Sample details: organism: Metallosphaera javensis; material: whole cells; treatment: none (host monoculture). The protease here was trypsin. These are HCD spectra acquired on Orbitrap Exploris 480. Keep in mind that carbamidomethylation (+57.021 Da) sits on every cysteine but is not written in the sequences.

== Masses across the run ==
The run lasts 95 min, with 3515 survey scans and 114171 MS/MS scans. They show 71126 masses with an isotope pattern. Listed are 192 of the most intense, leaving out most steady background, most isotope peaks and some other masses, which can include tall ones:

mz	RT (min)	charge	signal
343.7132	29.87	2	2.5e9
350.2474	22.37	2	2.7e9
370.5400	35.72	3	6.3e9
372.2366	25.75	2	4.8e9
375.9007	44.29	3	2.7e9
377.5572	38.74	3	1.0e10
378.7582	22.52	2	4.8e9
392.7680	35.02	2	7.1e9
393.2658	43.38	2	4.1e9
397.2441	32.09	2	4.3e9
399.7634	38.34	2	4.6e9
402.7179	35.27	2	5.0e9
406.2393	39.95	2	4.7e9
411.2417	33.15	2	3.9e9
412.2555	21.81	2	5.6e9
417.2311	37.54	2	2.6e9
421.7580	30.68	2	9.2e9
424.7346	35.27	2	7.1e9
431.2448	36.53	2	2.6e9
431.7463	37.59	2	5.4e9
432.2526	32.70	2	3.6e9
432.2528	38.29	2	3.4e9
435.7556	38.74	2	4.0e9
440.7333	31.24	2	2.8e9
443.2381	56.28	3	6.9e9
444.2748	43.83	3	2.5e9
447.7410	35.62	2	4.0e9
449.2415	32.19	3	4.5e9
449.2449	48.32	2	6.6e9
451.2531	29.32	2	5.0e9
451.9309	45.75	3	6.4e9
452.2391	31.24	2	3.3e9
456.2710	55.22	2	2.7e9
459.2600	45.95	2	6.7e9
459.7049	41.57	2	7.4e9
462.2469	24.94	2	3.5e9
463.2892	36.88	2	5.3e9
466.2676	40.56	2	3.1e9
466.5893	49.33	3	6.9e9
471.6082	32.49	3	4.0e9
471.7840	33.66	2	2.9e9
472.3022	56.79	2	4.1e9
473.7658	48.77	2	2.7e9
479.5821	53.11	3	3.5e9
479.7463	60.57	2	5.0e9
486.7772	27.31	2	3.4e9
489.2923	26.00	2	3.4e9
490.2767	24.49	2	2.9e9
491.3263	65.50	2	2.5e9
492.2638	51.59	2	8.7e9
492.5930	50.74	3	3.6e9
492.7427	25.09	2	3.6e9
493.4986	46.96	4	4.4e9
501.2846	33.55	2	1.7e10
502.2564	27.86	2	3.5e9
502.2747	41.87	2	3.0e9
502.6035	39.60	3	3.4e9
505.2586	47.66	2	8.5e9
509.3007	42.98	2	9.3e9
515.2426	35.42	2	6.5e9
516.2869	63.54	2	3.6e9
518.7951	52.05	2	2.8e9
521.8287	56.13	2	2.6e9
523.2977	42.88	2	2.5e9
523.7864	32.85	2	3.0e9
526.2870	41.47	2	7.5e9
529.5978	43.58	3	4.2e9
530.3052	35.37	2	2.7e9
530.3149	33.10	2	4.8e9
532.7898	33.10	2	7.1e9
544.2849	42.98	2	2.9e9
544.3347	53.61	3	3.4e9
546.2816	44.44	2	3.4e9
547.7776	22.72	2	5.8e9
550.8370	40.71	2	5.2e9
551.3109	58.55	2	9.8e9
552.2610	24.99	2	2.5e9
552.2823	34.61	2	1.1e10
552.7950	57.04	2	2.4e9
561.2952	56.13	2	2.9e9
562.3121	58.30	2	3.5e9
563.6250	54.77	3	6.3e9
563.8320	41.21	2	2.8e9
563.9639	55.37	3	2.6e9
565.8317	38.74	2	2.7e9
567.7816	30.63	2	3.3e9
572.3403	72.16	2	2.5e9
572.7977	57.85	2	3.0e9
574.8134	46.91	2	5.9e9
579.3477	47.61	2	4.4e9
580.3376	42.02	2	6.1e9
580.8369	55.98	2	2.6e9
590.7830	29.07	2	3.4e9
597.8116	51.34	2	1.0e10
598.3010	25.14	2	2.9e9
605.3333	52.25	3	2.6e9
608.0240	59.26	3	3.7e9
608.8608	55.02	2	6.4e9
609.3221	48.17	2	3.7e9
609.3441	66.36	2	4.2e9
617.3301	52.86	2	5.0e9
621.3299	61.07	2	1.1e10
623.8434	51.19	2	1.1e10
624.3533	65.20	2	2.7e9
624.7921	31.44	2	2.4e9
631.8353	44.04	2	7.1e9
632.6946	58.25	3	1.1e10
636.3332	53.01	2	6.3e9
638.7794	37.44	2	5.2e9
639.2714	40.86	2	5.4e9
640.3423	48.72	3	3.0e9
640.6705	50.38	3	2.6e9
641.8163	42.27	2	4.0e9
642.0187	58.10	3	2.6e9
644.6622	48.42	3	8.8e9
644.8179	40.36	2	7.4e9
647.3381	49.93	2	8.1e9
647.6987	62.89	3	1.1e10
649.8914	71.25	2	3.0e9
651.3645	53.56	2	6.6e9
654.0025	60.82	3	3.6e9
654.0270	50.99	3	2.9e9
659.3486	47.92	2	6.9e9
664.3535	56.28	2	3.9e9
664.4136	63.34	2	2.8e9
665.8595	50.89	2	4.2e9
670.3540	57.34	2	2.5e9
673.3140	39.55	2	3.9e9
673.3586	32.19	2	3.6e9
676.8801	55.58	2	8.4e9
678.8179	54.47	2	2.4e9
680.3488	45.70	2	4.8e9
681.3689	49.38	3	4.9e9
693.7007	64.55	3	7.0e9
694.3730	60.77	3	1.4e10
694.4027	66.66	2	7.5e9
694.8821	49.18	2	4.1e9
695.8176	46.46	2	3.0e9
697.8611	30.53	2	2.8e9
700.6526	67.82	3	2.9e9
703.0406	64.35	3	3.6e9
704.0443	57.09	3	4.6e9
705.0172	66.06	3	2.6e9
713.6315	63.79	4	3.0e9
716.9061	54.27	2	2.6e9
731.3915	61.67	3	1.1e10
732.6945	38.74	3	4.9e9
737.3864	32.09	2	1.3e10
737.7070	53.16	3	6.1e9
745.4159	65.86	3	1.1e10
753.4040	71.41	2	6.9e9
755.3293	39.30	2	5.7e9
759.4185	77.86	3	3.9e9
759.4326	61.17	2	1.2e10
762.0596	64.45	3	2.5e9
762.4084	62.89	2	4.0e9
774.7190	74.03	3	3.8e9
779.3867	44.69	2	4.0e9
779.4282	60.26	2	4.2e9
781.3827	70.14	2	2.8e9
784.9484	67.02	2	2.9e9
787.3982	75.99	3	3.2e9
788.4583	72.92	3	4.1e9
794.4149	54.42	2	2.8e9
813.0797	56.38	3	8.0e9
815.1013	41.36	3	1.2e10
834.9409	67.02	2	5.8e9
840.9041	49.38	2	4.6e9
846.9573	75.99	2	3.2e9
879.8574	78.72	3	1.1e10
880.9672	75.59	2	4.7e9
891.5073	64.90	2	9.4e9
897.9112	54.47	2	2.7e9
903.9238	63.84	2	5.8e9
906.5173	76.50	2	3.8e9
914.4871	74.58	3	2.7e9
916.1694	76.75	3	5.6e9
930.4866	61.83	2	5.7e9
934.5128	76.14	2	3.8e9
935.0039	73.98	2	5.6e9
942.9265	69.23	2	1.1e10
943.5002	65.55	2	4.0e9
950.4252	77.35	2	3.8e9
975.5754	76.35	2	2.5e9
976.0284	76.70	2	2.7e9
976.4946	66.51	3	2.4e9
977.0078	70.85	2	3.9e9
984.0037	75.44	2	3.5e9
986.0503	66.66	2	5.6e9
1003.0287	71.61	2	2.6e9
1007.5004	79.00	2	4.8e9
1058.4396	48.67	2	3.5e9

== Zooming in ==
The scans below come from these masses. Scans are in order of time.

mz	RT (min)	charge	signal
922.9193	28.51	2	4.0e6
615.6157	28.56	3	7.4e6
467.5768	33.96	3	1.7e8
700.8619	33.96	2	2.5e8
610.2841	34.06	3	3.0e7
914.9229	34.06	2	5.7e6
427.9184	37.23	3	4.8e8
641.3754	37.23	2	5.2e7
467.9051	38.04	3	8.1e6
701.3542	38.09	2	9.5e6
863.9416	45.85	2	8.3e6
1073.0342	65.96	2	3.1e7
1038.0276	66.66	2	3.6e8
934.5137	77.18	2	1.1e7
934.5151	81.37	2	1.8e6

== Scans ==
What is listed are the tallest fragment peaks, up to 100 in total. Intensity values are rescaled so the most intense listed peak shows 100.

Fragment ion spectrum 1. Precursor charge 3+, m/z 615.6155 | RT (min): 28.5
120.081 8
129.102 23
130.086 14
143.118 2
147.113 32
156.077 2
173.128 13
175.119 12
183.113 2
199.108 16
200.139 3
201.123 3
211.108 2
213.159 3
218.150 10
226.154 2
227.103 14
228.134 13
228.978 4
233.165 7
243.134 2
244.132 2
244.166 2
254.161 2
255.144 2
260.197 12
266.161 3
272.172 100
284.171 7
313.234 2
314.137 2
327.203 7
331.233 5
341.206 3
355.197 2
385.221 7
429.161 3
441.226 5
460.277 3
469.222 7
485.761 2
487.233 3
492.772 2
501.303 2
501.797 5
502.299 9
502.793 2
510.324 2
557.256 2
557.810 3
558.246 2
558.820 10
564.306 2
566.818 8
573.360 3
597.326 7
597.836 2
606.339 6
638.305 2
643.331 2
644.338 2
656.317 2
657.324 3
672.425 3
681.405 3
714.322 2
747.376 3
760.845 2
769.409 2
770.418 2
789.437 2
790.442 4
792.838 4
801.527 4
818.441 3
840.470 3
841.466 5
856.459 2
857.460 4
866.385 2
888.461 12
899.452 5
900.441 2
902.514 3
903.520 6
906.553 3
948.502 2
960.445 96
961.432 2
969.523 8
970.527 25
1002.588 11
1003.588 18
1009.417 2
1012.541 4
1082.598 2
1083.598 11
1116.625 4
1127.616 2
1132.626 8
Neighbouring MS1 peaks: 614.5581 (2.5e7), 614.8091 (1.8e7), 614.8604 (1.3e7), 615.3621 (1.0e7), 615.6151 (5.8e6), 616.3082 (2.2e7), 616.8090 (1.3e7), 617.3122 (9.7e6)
Assignments: 120.08 = F immonium, 129.10 = y1-18, 130.09 = y1-17, 147.11 = y1, 233.17 = a2, 747.38 = y6, 760.85 = y15-64^2, 792.84 = y15^2, 866.39 = y16^2, 1009.42 = y8
Shortlist:
1. LFGTSGSSVDM[+15.9949]AEDREK (strong)
Probable second peptide in the scan: PESDKVIELAK [z=2] - 218.15 = y2, 227.10 = b2, 314.14 = b3, 331.23 = y3, 429.16 = b4, 460.28 = y4, 557.26 = b5, 573.36 = y5, 672.43 = y6, 769.41 = b7, 1002.59 = y9

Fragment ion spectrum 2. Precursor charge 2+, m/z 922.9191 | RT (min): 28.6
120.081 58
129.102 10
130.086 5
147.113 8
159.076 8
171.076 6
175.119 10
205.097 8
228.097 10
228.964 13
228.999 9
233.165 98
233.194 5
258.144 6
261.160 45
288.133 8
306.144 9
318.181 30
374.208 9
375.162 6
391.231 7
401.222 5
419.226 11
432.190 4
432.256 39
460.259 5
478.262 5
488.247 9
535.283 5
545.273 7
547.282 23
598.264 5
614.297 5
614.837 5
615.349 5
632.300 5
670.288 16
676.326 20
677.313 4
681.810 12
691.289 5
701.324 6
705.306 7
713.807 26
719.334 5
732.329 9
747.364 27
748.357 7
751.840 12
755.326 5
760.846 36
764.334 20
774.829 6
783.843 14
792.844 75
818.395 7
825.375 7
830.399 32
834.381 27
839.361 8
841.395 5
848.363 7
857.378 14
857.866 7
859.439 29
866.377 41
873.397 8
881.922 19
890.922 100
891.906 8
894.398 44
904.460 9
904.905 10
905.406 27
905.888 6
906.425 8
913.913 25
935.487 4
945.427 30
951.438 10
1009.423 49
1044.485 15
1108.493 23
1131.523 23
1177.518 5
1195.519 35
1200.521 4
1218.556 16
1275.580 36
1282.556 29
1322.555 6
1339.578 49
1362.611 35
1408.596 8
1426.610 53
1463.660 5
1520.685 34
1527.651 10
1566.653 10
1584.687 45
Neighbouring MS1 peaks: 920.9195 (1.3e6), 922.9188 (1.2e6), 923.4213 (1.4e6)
Same neutral mass as scan 1, at another charge and at about the same time. Recurring here: scan 1's y1, y6, y8, y15^2 and y16^2.
Assignments: 120.08 = F immonium, 129.10 = y1-18, 130.09 = y1-17, 147.11 = y1, 159.08 = GT internal, 205.10 = FG internal, 233.17 = a2, 258.14 = y2-18, 261.16 = b2, 288.13 = FGT-18 internal, 306.14 = FGT internal, 318.18 = b3, 391.23 = a4, 401.22 = b4-18, 419.23 = b4, 432.26 = y3, 488.25 = b5-18, 545.27 = b6-18, 547.28 = y4, 598.26 = y10^2, 632.30 = b7-18, 670.29 = y12^2, 676.33 = y5, 681.81 = y13-64^2, 713.81 = y13^2, 719.33 = b8-18, 732.33 = y14-64^2, 747.36 = y6, 755.33 = y14-18^2, 760.85 = y15-64^2, 764.33 = y14^2, 783.84 = y15-18^2, 792.84 = y15^2, 830.40 = y7-64, 834.38 = y16-64^2, 857.38 = y16-18^2, 857.87 = y16-17^2, 866.38 = y16^2, 890.92 = p-64^2, 894.40 = y7, 913.91 = p-18^2, 945.43 = y8-64, 951.44 = b10, 1009.42 = y8, 1108.49 = y9, 1131.52 = y10-64, 1177.52 = y10-18, 1195.52 = y10, 1218.56 = y11-64, 1275.58 = y12-64, 1282.56 = y11, 1322.56 = y12-17, 1339.58 = y12, 1362.61 = y13-64, 1408.60 = y13-18, 1426.61 = y13, 1463.66 = y14-64, 1520.69 = y15-64, 1527.65 = y14, 1584.69 = y15
Shortlist:
1. LFGTSGSSVDM[+15.9949]AEDREK (very strong)

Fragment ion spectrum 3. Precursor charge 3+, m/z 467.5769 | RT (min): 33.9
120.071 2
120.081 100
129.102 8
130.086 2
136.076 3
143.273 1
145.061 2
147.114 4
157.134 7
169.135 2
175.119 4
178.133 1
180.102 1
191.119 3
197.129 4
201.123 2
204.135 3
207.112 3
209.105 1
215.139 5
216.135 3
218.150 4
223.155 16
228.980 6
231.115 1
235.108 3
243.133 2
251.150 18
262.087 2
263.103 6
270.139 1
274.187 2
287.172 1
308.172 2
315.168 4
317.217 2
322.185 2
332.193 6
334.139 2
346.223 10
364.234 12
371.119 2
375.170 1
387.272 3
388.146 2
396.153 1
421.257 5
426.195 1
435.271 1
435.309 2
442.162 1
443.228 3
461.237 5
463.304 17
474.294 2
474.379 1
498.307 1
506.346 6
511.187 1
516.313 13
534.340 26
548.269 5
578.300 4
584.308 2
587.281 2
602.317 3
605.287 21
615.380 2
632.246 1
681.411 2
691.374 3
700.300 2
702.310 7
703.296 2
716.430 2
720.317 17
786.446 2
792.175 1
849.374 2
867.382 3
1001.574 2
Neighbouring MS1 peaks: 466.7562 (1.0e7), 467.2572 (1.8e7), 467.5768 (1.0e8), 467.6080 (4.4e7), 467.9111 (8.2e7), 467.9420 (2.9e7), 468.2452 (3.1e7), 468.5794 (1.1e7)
Assignments: 120.08 = F immonium, 129.10 = y1-18, 130.09 = y1-17, 145.06 = GS internal, 147.11 = y1, 201.12 = y2-17, 218.15 = y2, 223.16 = a2, 235.11 = FD-28 internal, 251.15 = b2, 263.10 = FD internal, 315.17 = y3-17, 332.19 = y3, 334.14 = AFD internal, 346.22 = b3-18, 364.23 = b3, 388.15 = GSEN internal, 435.31 = a4, 443.23 = y4-18, 461.24 = y4, 463.30 = b4, 506.35 = a5, 534.34 = b5, 548.27 = y5, 587.28 = y6-18, 605.29 = y6, 681.41 = b6, 702.31 = y7-18, 703.30 = y7-17, 720.32 = y7, 849.37 = y8-18, 867.38 = y8
Shortlist:
1. HILVAFDGSENAK (very strong)
Probable second peptide in the scan: AISKAVDTVEIVR [z=3] - 175.12 = y1, 274.19 = y2, 387.27 = y3, 516.31 = y4, 615.38 = y5, 716.43 = y6

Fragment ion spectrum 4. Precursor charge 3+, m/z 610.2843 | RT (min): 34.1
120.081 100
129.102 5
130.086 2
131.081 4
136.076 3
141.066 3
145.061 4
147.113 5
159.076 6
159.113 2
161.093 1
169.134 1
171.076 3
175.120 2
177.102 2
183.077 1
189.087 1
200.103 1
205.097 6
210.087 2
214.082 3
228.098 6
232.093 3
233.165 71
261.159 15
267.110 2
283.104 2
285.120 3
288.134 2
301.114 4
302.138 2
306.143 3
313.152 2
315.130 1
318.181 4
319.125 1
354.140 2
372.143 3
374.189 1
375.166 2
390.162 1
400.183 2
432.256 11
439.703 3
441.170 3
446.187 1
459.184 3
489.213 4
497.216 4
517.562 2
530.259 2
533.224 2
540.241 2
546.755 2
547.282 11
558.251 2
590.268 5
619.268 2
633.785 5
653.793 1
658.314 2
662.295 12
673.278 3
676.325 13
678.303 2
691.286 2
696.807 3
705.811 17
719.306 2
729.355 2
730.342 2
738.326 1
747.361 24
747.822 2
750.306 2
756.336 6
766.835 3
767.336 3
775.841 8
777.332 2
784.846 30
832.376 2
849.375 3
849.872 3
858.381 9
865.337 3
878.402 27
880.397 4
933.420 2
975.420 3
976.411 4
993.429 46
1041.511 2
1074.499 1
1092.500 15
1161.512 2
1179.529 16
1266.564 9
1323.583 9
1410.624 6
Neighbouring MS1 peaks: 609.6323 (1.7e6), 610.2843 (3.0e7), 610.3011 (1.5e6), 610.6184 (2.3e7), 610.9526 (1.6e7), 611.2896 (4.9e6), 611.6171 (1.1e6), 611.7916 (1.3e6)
Compared with scan 2, the neutral mass is about 15.99 Da lighter. Shared peaks include scan 2's b2, b3, y1, y3, y4, y5 and y6. Moved by the same mass, divided by the ion's charge: scan 2's y7 to 878.40, y8 to 993.43, y9 to 1092.50, y10 to 1179.53, y10^2 to 590.27.
Assignments: 120.08 = F immonium, 129.10 = y1-18, 130.09 = y1-17, 131.08 = GT-28 internal, 141.07 = GT-18 internal, 145.06 = SG internal, 147.11 = y1, 159.08 = GT internal, 161.09 = TS-28 internal, 171.08 = TS-18 internal, 177.10 = FG-28 internal, 189.09 = TS internal, 205.10 = FG internal, 214.08 = SGS-18 internal, 232.09 = SGS internal, 233.17 = a2, 261.16 = b2, 288.13 = FGT-18 internal, 306.14 = FGT internal, 318.18 = b3, 319.13 = SGSS internal, 374.19 = y6^2, 432.26 = y3, 439.70 = y7^2, 497.22 = y8^2, 530.26 = y4-17, 546.76 = y9^2, 547.28 = y4, 590.27 = y10^2, 633.79 = y11^2, 658.31 = y5-18, 662.30 = y12^2, 676.33 = y5, 696.81 = y13-18^2, 705.81 = y13^2, 729.36 = y6-18, 730.34 = y6-17, 747.36 = y6, 747.82 = y14-17^2, 756.34 = y14^2, 775.84 = y15-18^2, 784.85 = y15^2, 849.38 = y16-18^2, 849.87 = y16-17^2, 858.38 = y16^2, 878.40 = y7, 975.42 = y8-18, 976.41 = y8-17, 993.43 = y8, 1092.50 = y9, 1161.51 = y10-18, 1179.53 = y10, 1266.56 = y11, 1323.58 = y12, 1410.62 = y13
Shortlist:
1. LFGTSGSSVDMAEDREK (very strong)

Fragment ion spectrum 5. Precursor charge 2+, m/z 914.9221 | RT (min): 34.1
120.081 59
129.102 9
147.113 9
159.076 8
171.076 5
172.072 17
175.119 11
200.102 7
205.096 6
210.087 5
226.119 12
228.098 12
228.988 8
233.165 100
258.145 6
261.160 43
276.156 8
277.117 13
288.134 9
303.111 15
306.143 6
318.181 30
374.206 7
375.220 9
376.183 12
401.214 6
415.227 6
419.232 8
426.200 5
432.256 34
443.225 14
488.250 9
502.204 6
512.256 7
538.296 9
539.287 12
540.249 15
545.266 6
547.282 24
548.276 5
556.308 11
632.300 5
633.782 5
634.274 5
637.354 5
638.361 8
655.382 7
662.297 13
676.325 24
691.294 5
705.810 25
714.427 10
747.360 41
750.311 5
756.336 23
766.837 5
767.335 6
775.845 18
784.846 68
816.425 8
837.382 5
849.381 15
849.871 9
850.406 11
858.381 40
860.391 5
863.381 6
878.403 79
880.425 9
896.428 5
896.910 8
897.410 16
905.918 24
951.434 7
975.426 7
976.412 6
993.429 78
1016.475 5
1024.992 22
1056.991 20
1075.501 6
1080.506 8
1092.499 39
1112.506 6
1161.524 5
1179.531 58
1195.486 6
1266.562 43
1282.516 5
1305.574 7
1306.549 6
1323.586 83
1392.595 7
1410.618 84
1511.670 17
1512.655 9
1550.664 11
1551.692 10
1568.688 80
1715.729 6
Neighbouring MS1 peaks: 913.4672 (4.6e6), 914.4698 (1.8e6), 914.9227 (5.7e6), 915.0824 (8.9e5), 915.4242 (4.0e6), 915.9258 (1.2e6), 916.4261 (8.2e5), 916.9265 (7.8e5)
Same neutral mass as scan 4, in a different charge state and at about the same time. Shared peaks include that scan's y11^2, y12, y12^2, y13, y13^2, y14^2, y15^2 and y16^2.
Assignments: 120.08 = F immonium, 129.10 = y1-18, 147.11 = y1, 159.08 = GT internal, 205.10 = FG internal, 233.17 = a2, 258.15 = y2-18, 261.16 = b2, 276.16 = y2, 288.13 = FGT-18 internal, 306.14 = FGT internal, 318.18 = b3, 401.21 = b4-18, 415.23 = y3-17, 419.23 = b4, 432.26 = y3, 488.25 = b5-18, 545.27 = b6-18, 547.28 = y4, 632.30 = b7-18, 633.78 = y11^2, 662.30 = y12^2, 676.33 = y5, 705.81 = y13^2, 747.36 = y6, 756.34 = y14^2, 775.85 = y15-18^2, 784.85 = y15^2, 849.38 = y16-18^2, 849.87 = y16-17^2, 858.38 = y16^2, 860.39 = y7-18, 878.40 = y7, 905.92 = p-18^2, 951.43 = b10, 975.43 = y8-18, 976.41 = y8-17, 993.43 = y8, 1092.50 = y9, 1161.52 = y10-18, 1179.53 = y10, 1266.56 = y11, 1305.57 = y12-18, 1306.55 = y12-17, 1323.59 = y12, 1392.60 = y13-18, 1410.62 = y13, 1511.67 = y14, 1550.66 = y15-18, 1568.69 = y15
Shortlist:
1. LFGTSGSSVDMAEDREK (very strong)

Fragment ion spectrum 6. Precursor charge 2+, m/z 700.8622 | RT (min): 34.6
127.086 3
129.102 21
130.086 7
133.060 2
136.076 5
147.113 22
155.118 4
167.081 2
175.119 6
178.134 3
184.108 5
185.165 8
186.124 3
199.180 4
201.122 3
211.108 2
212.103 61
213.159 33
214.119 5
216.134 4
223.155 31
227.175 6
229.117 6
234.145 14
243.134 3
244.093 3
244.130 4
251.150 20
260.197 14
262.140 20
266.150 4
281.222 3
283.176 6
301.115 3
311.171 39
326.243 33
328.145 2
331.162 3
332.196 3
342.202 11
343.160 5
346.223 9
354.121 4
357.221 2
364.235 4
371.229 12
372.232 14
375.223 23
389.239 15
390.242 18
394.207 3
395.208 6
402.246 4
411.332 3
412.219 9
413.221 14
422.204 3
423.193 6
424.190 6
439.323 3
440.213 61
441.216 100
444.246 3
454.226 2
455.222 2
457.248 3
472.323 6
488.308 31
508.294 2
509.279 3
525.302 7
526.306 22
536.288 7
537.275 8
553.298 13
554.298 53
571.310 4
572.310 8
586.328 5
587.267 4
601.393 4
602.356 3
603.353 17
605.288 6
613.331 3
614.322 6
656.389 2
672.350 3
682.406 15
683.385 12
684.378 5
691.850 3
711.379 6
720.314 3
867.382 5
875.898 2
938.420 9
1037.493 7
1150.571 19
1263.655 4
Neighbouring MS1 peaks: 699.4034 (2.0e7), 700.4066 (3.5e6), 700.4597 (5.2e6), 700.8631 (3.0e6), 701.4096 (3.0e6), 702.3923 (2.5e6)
The same neutral mass as scan 3, in a different charge state. Shared peaks include scan 3's b2, b3, y1, y3, y6, y7 and y8.
Assignments: 129.10 = y1-18, 130.09 = y1-17, 147.11 = y1, 201.12 = y2-17, 223.16 = a2, 251.15 = b2, 332.20 = y3, 346.22 = b3-18, 364.24 = b3, 605.29 = y6, 691.85 = p-18^2, 720.31 = y7, 867.38 = y8, 938.42 = y9, 1037.49 = y10, 1150.57 = y11, 1263.66 = y12
Shortlist:
1. HILVAFDGSENAK (strong)

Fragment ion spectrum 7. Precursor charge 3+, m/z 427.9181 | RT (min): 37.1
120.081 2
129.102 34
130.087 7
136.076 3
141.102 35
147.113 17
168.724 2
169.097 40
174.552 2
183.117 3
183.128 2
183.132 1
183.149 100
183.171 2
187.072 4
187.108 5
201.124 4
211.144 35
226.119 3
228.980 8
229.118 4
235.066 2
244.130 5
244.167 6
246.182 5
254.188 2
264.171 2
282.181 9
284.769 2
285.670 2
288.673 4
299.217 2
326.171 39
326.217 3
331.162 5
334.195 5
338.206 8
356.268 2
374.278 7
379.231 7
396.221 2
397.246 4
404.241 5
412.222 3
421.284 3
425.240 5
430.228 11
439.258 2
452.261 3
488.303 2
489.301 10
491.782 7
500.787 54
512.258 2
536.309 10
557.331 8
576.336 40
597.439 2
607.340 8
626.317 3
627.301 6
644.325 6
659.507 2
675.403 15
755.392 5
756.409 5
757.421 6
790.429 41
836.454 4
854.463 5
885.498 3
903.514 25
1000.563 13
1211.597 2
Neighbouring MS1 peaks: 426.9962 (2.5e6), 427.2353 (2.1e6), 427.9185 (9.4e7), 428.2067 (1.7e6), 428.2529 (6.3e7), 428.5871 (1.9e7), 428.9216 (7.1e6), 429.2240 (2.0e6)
Assignments: 129.10 = y1-18, 130.09 = y1-17, 141.10 = a2, 147.11 = y1, 169.10 = b2, 183.15 = PL-28 internal, 187.11 = VS internal, 201.12 = LD-28 internal, 211.14 = PL internal, 229.12 = LD internal, 244.13 = DK internal, 246.18 = y2, 254.19 = a3, 264.17 = b3-18, 282.18 = b3, 288.67 = y5^2, 326.17 = PLD internal, 331.16 = SDK internal, 334.20 = y9^3, 338.21 = y6^2, 356.27 = y3-18, 374.28 = y3, 379.23 = b4, 404.24 = y11^3, 421.28 = PLPL internal, 425.24 = PLDV internal, 430.23 = VSDK internal, 439.26 = LPLD internal, 452.26 = y8^2, 489.30 = y4, 491.78 = y9-18^2, 500.79 = y9^2, 536.31 = PLPLD internal, 557.33 = y10^2, 576.34 = y5, 607.34 = b6, 627.30 = PLDVSD internal, 675.40 = y6, 790.43 = y7, 885.50 = y8-18, 903.51 = y8, 1000.56 = y9
Shortlist:
1. APLPLDVSDKVK (very strong)

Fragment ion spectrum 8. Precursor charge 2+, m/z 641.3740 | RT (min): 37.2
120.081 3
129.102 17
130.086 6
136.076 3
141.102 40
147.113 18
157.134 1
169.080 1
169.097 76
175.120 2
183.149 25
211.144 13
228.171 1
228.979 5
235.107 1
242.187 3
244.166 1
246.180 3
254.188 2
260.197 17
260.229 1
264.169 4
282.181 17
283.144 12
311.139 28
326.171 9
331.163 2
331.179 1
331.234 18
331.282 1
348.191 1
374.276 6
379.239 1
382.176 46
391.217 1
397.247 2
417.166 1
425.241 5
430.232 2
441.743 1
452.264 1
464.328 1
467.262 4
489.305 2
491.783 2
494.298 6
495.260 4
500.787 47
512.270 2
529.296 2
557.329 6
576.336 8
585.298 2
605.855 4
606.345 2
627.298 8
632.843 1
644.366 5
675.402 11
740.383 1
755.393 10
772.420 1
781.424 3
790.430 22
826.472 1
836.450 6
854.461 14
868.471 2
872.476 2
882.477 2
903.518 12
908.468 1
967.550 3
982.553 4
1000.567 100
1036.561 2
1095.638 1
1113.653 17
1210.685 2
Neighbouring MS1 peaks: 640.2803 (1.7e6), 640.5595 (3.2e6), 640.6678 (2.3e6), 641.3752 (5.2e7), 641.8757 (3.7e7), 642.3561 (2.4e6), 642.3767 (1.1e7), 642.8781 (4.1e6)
Same neutral mass as scan 7, at another charge and at about the same time. The peaks in common include scan 7's y5, y6, y7, y8, y8^2, y9, y9^2 and y10^2.
Assignments: 129.10 = y1-18, 130.09 = y1-17, 141.10 = a2, 147.11 = y1, 169.10 = b2, 183.15 = PL-28 internal, 211.14 = PL internal, 228.17 = y2-18, 246.18 = y2, 254.19 = a3, 264.17 = b3-18, 282.18 = b3, 326.17 = PLD internal, 331.16 = SDK internal, 374.28 = y3, 379.24 = b4, 425.24 = PLDV internal, 430.23 = VSDK internal, 452.26 = y8^2, 489.31 = y4, 491.78 = y9-18^2, 500.79 = y9^2, 512.27 = PLDVS internal, 557.33 = y10^2, 576.34 = y5, 605.86 = y11^2, 627.30 = PLDVSD internal, 675.40 = y6, 772.42 = y7-18, 790.43 = y7, 903.52 = y8, 908.47 = b9, 982.55 = y9-18, 1000.57 = y9, 1036.56 = b10, 1095.64 = y10-18, 1113.65 = y10
Shortlist:
1. APLPLDVSDKVK (very strong)

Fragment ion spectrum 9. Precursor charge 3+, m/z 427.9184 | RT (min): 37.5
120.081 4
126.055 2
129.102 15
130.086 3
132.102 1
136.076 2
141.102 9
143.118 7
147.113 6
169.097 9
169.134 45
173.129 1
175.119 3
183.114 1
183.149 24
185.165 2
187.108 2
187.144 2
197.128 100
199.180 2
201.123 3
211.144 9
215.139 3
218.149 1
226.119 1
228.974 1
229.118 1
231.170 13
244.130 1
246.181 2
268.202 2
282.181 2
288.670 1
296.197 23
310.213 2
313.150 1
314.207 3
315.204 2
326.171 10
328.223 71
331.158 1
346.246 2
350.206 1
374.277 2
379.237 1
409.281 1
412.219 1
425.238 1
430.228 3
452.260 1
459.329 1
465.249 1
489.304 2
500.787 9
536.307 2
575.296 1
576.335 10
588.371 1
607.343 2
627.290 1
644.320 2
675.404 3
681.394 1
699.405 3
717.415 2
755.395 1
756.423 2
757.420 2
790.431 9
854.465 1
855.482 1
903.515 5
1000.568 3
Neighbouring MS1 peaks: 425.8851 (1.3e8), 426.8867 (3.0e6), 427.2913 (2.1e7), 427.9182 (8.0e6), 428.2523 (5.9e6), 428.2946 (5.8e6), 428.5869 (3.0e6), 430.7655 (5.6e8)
Same neutral mass as scan 8, at another charge and at about the same time. Shared peaks include that scan's y4, y5, y6, y7, y8, y8^2, y9 and y9^2.
Assignments: 129.10 = y1-18, 130.09 = y1-17, 141.10 = a2, 147.11 = y1, 169.10 = b2, 246.18 = y2, 282.18 = b3, 288.67 = y5^2, 374.28 = y3, 379.24 = b4, 452.26 = y8^2, 489.30 = y4, 500.79 = y9^2, 576.34 = y5, 607.34 = b6, 675.40 = y6, 790.43 = y7, 903.52 = y8, 1000.57 = y9
Shortlist:
1. APLPLDVSDKVK (very strong)

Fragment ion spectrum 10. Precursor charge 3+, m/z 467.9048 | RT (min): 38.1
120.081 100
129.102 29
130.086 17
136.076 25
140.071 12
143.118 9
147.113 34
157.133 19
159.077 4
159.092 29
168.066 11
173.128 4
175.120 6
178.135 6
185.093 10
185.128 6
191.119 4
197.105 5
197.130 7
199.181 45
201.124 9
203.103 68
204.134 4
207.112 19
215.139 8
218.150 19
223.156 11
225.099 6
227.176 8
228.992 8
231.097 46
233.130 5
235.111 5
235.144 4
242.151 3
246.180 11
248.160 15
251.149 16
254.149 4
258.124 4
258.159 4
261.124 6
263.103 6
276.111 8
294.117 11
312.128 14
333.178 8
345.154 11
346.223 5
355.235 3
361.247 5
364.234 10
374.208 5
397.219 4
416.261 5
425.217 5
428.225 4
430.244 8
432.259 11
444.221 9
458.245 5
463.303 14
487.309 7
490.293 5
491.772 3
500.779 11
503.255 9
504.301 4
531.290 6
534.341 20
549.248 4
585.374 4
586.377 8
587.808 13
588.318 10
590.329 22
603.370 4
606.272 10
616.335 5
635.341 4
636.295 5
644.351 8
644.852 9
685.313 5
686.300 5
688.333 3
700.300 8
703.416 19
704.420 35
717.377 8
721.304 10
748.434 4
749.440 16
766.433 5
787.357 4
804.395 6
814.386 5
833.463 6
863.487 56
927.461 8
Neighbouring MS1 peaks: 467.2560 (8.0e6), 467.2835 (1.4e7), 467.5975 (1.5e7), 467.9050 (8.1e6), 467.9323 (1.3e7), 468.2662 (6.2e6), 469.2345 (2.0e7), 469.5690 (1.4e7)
Against scan 6, the neutral mass is about 0.98 Da heavier. The peaks in common include that scan's b2, b3 and y1. Shifted by that mass: that scan's y3 to 333.18, y6 to 606.27, y7 to 721.30.
Assignments: 120.08 = F immonium, 129.10 = y1-18, 130.09 = y1-17, 147.11 = y1, 201.12 = y2-17, 218.15 = y2, 223.16 = a2, 251.15 = b2, 333.18 = y3, 346.22 = b3-18, 364.23 = b3, 463.30 = b4, 534.34 = b5, 549.25 = y5, 606.27 = y6, 721.30 = y7
Shortlist:
1. HILVAFDGSEN[+0.9840]AK (very strong)

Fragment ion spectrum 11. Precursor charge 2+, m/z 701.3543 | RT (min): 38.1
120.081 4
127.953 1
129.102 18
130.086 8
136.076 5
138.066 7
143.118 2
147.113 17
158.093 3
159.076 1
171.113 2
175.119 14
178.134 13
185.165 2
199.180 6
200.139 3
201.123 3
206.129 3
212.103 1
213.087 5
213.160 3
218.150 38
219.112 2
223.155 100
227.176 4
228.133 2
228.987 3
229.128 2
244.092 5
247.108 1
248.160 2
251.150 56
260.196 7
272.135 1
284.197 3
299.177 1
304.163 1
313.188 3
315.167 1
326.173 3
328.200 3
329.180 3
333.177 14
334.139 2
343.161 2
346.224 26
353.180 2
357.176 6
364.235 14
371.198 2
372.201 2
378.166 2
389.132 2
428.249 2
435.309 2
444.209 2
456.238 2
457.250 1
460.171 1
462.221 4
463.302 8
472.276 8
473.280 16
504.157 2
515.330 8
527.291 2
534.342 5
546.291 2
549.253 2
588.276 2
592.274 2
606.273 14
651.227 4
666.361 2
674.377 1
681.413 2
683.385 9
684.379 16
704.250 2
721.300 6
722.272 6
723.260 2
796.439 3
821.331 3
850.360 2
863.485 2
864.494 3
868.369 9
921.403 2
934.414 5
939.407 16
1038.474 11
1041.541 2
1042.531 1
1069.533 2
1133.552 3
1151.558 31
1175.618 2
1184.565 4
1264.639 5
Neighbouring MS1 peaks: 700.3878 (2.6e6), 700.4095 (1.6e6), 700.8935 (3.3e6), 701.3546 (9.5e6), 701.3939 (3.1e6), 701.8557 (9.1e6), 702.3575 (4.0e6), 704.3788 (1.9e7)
The same neutral mass as scan 10, in a different charge state and at about the same time. Shared peaks include scan 10's b4, b5, y1, y2, y3, y5, y6 and y7.
Assignments: 120.08 = F immonium, 129.10 = y1-18, 130.09 = y1-17, 143.12 = VA-28 internal, 147.11 = y1, 171.11 = VA internal, 185.17 = LV-28 internal, 199.18 = IL-28 internal, 200.14 = y2-18, 201.12 = y2-17, 213.16 = LV internal, 218.15 = y2, 219.11 = AF internal, 223.16 = a2, 227.18 = IL internal, 251.15 = b2, 284.20 = LVA internal, 315.17 = y3-18, 333.18 = y3, 334.14 = AFD internal, 346.22 = b3-18, 364.24 = b3, 389.13 = DGSE internal, 435.31 = a4, 444.21 = y4-18, 462.22 = y4, 463.30 = b4, 534.34 = b5, 549.25 = y5, 606.27 = y6, 681.41 = b6, 721.30 = y7, 796.44 = b7, 850.36 = y8-18, 868.37 = y8, 921.40 = y9-18, 939.41 = y9, 1038.47 = y10, 1041.54 = a10, 1069.53 = b10, 1133.55 = y11-18, 1151.56 = y11, 1184.57 = b11, 1264.64 = y12
Shortlist:
1. HILVAFDGSEN[+0.9840]AK (very strong)

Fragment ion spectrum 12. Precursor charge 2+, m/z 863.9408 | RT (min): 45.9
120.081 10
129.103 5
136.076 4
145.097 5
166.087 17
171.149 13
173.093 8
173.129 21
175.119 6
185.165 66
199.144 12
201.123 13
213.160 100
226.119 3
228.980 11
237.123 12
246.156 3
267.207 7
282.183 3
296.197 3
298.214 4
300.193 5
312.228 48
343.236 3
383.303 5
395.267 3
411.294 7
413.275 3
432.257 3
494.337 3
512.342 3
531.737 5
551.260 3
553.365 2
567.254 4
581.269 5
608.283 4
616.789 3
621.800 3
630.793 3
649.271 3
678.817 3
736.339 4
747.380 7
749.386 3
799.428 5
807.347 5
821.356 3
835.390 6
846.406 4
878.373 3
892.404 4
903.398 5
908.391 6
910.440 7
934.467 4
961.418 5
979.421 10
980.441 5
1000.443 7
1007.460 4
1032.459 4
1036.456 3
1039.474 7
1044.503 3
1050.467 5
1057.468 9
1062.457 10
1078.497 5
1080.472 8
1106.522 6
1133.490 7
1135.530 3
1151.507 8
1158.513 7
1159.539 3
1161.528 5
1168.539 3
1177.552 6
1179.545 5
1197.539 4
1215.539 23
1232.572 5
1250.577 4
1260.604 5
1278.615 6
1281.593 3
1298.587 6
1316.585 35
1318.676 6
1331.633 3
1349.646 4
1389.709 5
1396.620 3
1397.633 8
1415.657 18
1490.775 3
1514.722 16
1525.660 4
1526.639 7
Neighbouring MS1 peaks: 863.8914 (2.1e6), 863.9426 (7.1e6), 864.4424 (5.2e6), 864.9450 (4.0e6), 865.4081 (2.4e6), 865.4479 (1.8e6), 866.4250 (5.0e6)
Assignments: 120.08 = F immonium, 145.10 = AT-28 internal, 166.09 = y1, 171.15 = VV-28 internal, 173.09 = AT internal, 173.13 = VT-28 internal, 185.17 = a2, 199.14 = VV internal, 201.12 = VT internal, 213.16 = b2, 237.12 = y2, 282.18 = VVT-18 internal, 298.21 = VVV internal, 300.19 = VVT internal, 312.23 = b3, 383.30 = a4, 411.29 = b4, 494.34 = b5-18, 512.34 = b5, 903.40 = y9, 1000.44 = y10, 1057.47 = y11, 1158.51 = y12, 1197.54 = y13-18, 1215.54 = y13, 1298.59 = y14-18, 1316.59 = y14, 1318.68 = b14, 1389.71 = b15, 1397.63 = y15-18, 1415.66 = y15, 1490.78 = b16, 1514.72 = y16
Shortlist:
1. IVVVTGTGPHGQGDATAF (very strong)

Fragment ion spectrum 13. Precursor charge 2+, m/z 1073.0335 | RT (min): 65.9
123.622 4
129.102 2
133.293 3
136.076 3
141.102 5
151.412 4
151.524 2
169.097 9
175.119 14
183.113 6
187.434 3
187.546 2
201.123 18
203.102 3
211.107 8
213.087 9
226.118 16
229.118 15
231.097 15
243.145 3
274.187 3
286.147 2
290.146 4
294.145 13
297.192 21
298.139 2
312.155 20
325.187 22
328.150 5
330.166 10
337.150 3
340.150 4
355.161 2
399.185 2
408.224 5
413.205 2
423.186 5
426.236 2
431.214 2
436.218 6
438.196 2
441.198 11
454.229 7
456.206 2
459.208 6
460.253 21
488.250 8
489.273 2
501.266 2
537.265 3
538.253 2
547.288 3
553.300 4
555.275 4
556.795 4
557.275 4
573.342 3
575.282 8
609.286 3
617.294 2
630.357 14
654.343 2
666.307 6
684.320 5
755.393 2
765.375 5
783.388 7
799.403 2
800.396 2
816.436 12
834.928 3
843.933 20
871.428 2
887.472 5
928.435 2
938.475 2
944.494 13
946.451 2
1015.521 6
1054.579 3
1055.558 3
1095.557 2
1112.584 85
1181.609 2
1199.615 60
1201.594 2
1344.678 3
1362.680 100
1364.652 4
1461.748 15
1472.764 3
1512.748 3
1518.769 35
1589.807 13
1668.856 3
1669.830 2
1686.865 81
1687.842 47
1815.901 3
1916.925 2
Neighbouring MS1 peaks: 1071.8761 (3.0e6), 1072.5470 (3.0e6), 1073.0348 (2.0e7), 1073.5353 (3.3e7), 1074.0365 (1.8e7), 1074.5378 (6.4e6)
Assignments: no assignments
Shortlist: unassigned

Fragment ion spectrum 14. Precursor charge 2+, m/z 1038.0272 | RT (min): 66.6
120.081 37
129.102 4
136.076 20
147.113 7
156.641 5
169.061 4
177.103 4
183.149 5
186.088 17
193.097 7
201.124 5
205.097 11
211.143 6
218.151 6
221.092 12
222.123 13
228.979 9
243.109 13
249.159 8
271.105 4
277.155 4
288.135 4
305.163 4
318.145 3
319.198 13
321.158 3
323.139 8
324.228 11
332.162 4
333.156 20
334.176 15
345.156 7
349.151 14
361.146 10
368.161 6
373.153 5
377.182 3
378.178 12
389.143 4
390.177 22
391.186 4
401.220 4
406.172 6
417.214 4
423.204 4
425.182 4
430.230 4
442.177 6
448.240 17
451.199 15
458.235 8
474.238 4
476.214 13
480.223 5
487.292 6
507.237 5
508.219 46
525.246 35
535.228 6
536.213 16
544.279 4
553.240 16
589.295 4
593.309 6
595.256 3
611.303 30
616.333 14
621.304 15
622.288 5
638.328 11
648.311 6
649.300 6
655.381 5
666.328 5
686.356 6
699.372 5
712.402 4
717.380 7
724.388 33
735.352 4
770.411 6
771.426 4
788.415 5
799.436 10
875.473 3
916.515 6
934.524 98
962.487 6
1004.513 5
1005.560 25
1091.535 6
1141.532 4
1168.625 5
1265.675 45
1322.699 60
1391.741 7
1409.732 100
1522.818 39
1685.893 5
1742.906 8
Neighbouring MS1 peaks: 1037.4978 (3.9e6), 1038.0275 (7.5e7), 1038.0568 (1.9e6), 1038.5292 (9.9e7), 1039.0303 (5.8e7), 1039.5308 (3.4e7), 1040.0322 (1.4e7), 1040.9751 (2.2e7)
Assignments: 120.08 = F immonium, 129.10 = y1-18, 136.08 = Y immonium, 147.11 = y1, 177.10 = a2, 183.15 = PI-28 internal, 186.09 = GQ internal, 193.10 = GY-28 internal, 201.12 = y2-17, 205.10 = b2, 211.14 = PI internal, 218.15 = y2, 221.09 = GY internal, 243.11 = GQG internal, 249.16 = YI-28 internal, 277.16 = YI internal, 305.16 = a3, 318.15 = GPY internal, 319.20 = y3, 324.23 = PIL internal, 332.16 = PYA internal, 333.16 = b3, 334.18 = GYI internal, 349.15 = QGY internal, 373.15 = b4-17, 390.18 = b4, 406.17 = GQGY internal, 430.23 = y4-18, 448.24 = y4, 487.29 = PILY internal, 525.25 = a5, 535.23 = b5-18, 536.21 = b5-17, 553.24 = b5, 611.30 = y5, 616.33 = PILYE internal, 638.33 = a6, 648.31 = b6-18, 649.30 = b6-17, 655.38 = PYAPIL internal, 666.33 = b6, 717.38 = PILYET internal, 724.39 = y6, 735.35 = b7-18, 916.52 = y8-18, 934.52 = y8, 1005.56 = y9, 1141.53 = b11, 1168.63 = y10, 1265.68 = y11, 1322.70 = y12, 1409.73 = y13, 1522.82 = y14, 1685.89 = y15, 1742.91 = y16
Shortlist:
1. FGQGYISGPYAPILYETAK (very strong)

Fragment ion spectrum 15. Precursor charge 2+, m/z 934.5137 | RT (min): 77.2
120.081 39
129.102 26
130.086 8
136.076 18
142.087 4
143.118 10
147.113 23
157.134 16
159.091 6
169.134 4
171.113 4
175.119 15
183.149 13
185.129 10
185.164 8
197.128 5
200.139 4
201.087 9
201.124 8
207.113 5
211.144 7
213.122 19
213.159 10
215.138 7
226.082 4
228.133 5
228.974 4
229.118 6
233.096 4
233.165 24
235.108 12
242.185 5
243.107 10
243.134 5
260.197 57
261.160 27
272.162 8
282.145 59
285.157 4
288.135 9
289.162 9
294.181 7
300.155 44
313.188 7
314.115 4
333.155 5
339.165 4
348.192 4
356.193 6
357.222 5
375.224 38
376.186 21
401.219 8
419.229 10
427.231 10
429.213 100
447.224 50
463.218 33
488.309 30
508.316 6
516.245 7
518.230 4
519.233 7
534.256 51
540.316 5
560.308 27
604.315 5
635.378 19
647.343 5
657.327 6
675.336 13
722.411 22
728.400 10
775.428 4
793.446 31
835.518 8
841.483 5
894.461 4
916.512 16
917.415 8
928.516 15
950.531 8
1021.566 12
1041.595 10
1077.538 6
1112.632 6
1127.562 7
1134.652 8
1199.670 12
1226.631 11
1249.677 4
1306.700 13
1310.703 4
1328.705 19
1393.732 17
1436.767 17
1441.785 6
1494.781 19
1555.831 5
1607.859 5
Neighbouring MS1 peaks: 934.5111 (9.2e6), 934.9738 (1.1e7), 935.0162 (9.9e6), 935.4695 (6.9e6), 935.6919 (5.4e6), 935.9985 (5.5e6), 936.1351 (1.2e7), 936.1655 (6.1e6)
Assignments: 120.08 = F immonium, 136.08 = Y immonium, 175.12 = y1, 233.17 = a2, 261.16 = b2, 950.53 = y8, 1021.57 = y9, 1134.65 = y10, 1249.68 = y11, 1306.70 = y12, 1393.73 = y13, 1494.78 = y14, 1607.86 = y15
Shortlist:
1. IFITSGDLADYIIVTAR (very strong)

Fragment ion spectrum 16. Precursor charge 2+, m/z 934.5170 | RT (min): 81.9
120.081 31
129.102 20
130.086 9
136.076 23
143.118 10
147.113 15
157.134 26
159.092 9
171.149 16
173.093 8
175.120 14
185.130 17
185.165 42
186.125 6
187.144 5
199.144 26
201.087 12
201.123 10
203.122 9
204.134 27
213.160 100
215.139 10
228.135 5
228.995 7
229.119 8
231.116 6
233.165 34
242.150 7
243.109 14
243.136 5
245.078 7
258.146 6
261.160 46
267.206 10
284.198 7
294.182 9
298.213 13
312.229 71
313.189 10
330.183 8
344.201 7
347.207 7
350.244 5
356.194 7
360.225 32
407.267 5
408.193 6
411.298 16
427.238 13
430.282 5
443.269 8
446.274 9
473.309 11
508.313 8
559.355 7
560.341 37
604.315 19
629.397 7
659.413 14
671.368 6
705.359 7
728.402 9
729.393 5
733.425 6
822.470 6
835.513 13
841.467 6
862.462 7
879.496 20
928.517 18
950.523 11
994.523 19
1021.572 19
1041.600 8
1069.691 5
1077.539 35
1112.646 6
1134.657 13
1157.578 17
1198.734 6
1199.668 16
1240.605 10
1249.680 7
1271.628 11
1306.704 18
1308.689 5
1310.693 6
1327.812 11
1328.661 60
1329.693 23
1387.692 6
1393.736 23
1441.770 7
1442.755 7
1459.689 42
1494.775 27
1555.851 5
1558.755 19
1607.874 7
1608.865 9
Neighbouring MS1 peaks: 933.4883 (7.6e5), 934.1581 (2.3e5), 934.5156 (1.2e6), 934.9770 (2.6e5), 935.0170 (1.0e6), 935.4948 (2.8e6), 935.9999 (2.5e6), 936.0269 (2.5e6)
The same precursor as scan 15, but 5 min later. Recurring here: that scan's y8, y9, y10, y11, y12, y13, y14 and y15.
Assignments: 120.08 = F immonium, 136.08 = Y immonium, 175.12 = y1, 233.17 = a2, 261.16 = b2, 330.18 = y3-17, 347.21 = y3, 446.27 = y4, 559.36 = y5, 835.51 = y7, 950.52 = y8, 1021.57 = y9, 1134.66 = y10, 1249.68 = y11, 1306.70 = y12, 1393.74 = y13, 1494.78 = y14, 1607.87 = y15, 1608.87 = y15+i
Shortlist:
1. IFITSGDLADYIIVTAR (strong)
Probable second peptide in the scan: VLVVMGNYDGYVSIGVGK [z=2] - 147.11 = y1, 204.13 = y2, 213.16 = b2, 312.23 = b3, 360.23 = y4, 411.30 = b4, 473.31 = y5, 560.34 = y6, 659.41 = y7, 822.47 = y8, 879.50 = y9, 994.52 = y10, 1271.63 = y12, 1328.66 = y13, 1459.69 = y14, 1558.76 = y15

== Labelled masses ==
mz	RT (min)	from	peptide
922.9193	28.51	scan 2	LFGTSGSSVDM[+15.9949]AEDREK
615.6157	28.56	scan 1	LFGTSGSSVDM[+15.9949]AEDREK
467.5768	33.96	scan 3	HILVAFDGSENAK
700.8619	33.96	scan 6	HILVAFDGSENAK
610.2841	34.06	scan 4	LFGTSGSSVDMAEDREK
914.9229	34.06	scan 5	LFGTSGSSVDMAEDREK
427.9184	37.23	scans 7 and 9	APLPLDVSDKVK
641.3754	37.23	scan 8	APLPLDVSDKVK
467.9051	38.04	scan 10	HILVAFDGSEN[+0.9840]AK
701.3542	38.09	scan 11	HILVAFDGSEN[+0.9840]AK
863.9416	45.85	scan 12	IVVVTGTGPHGQGDATAF
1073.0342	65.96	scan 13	unknown
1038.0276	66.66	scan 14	FGQGYISGPYAPILYETAK
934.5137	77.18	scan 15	IFITSGDLADYIIVTAR
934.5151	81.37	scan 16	IFITSGDLADYIIVTAR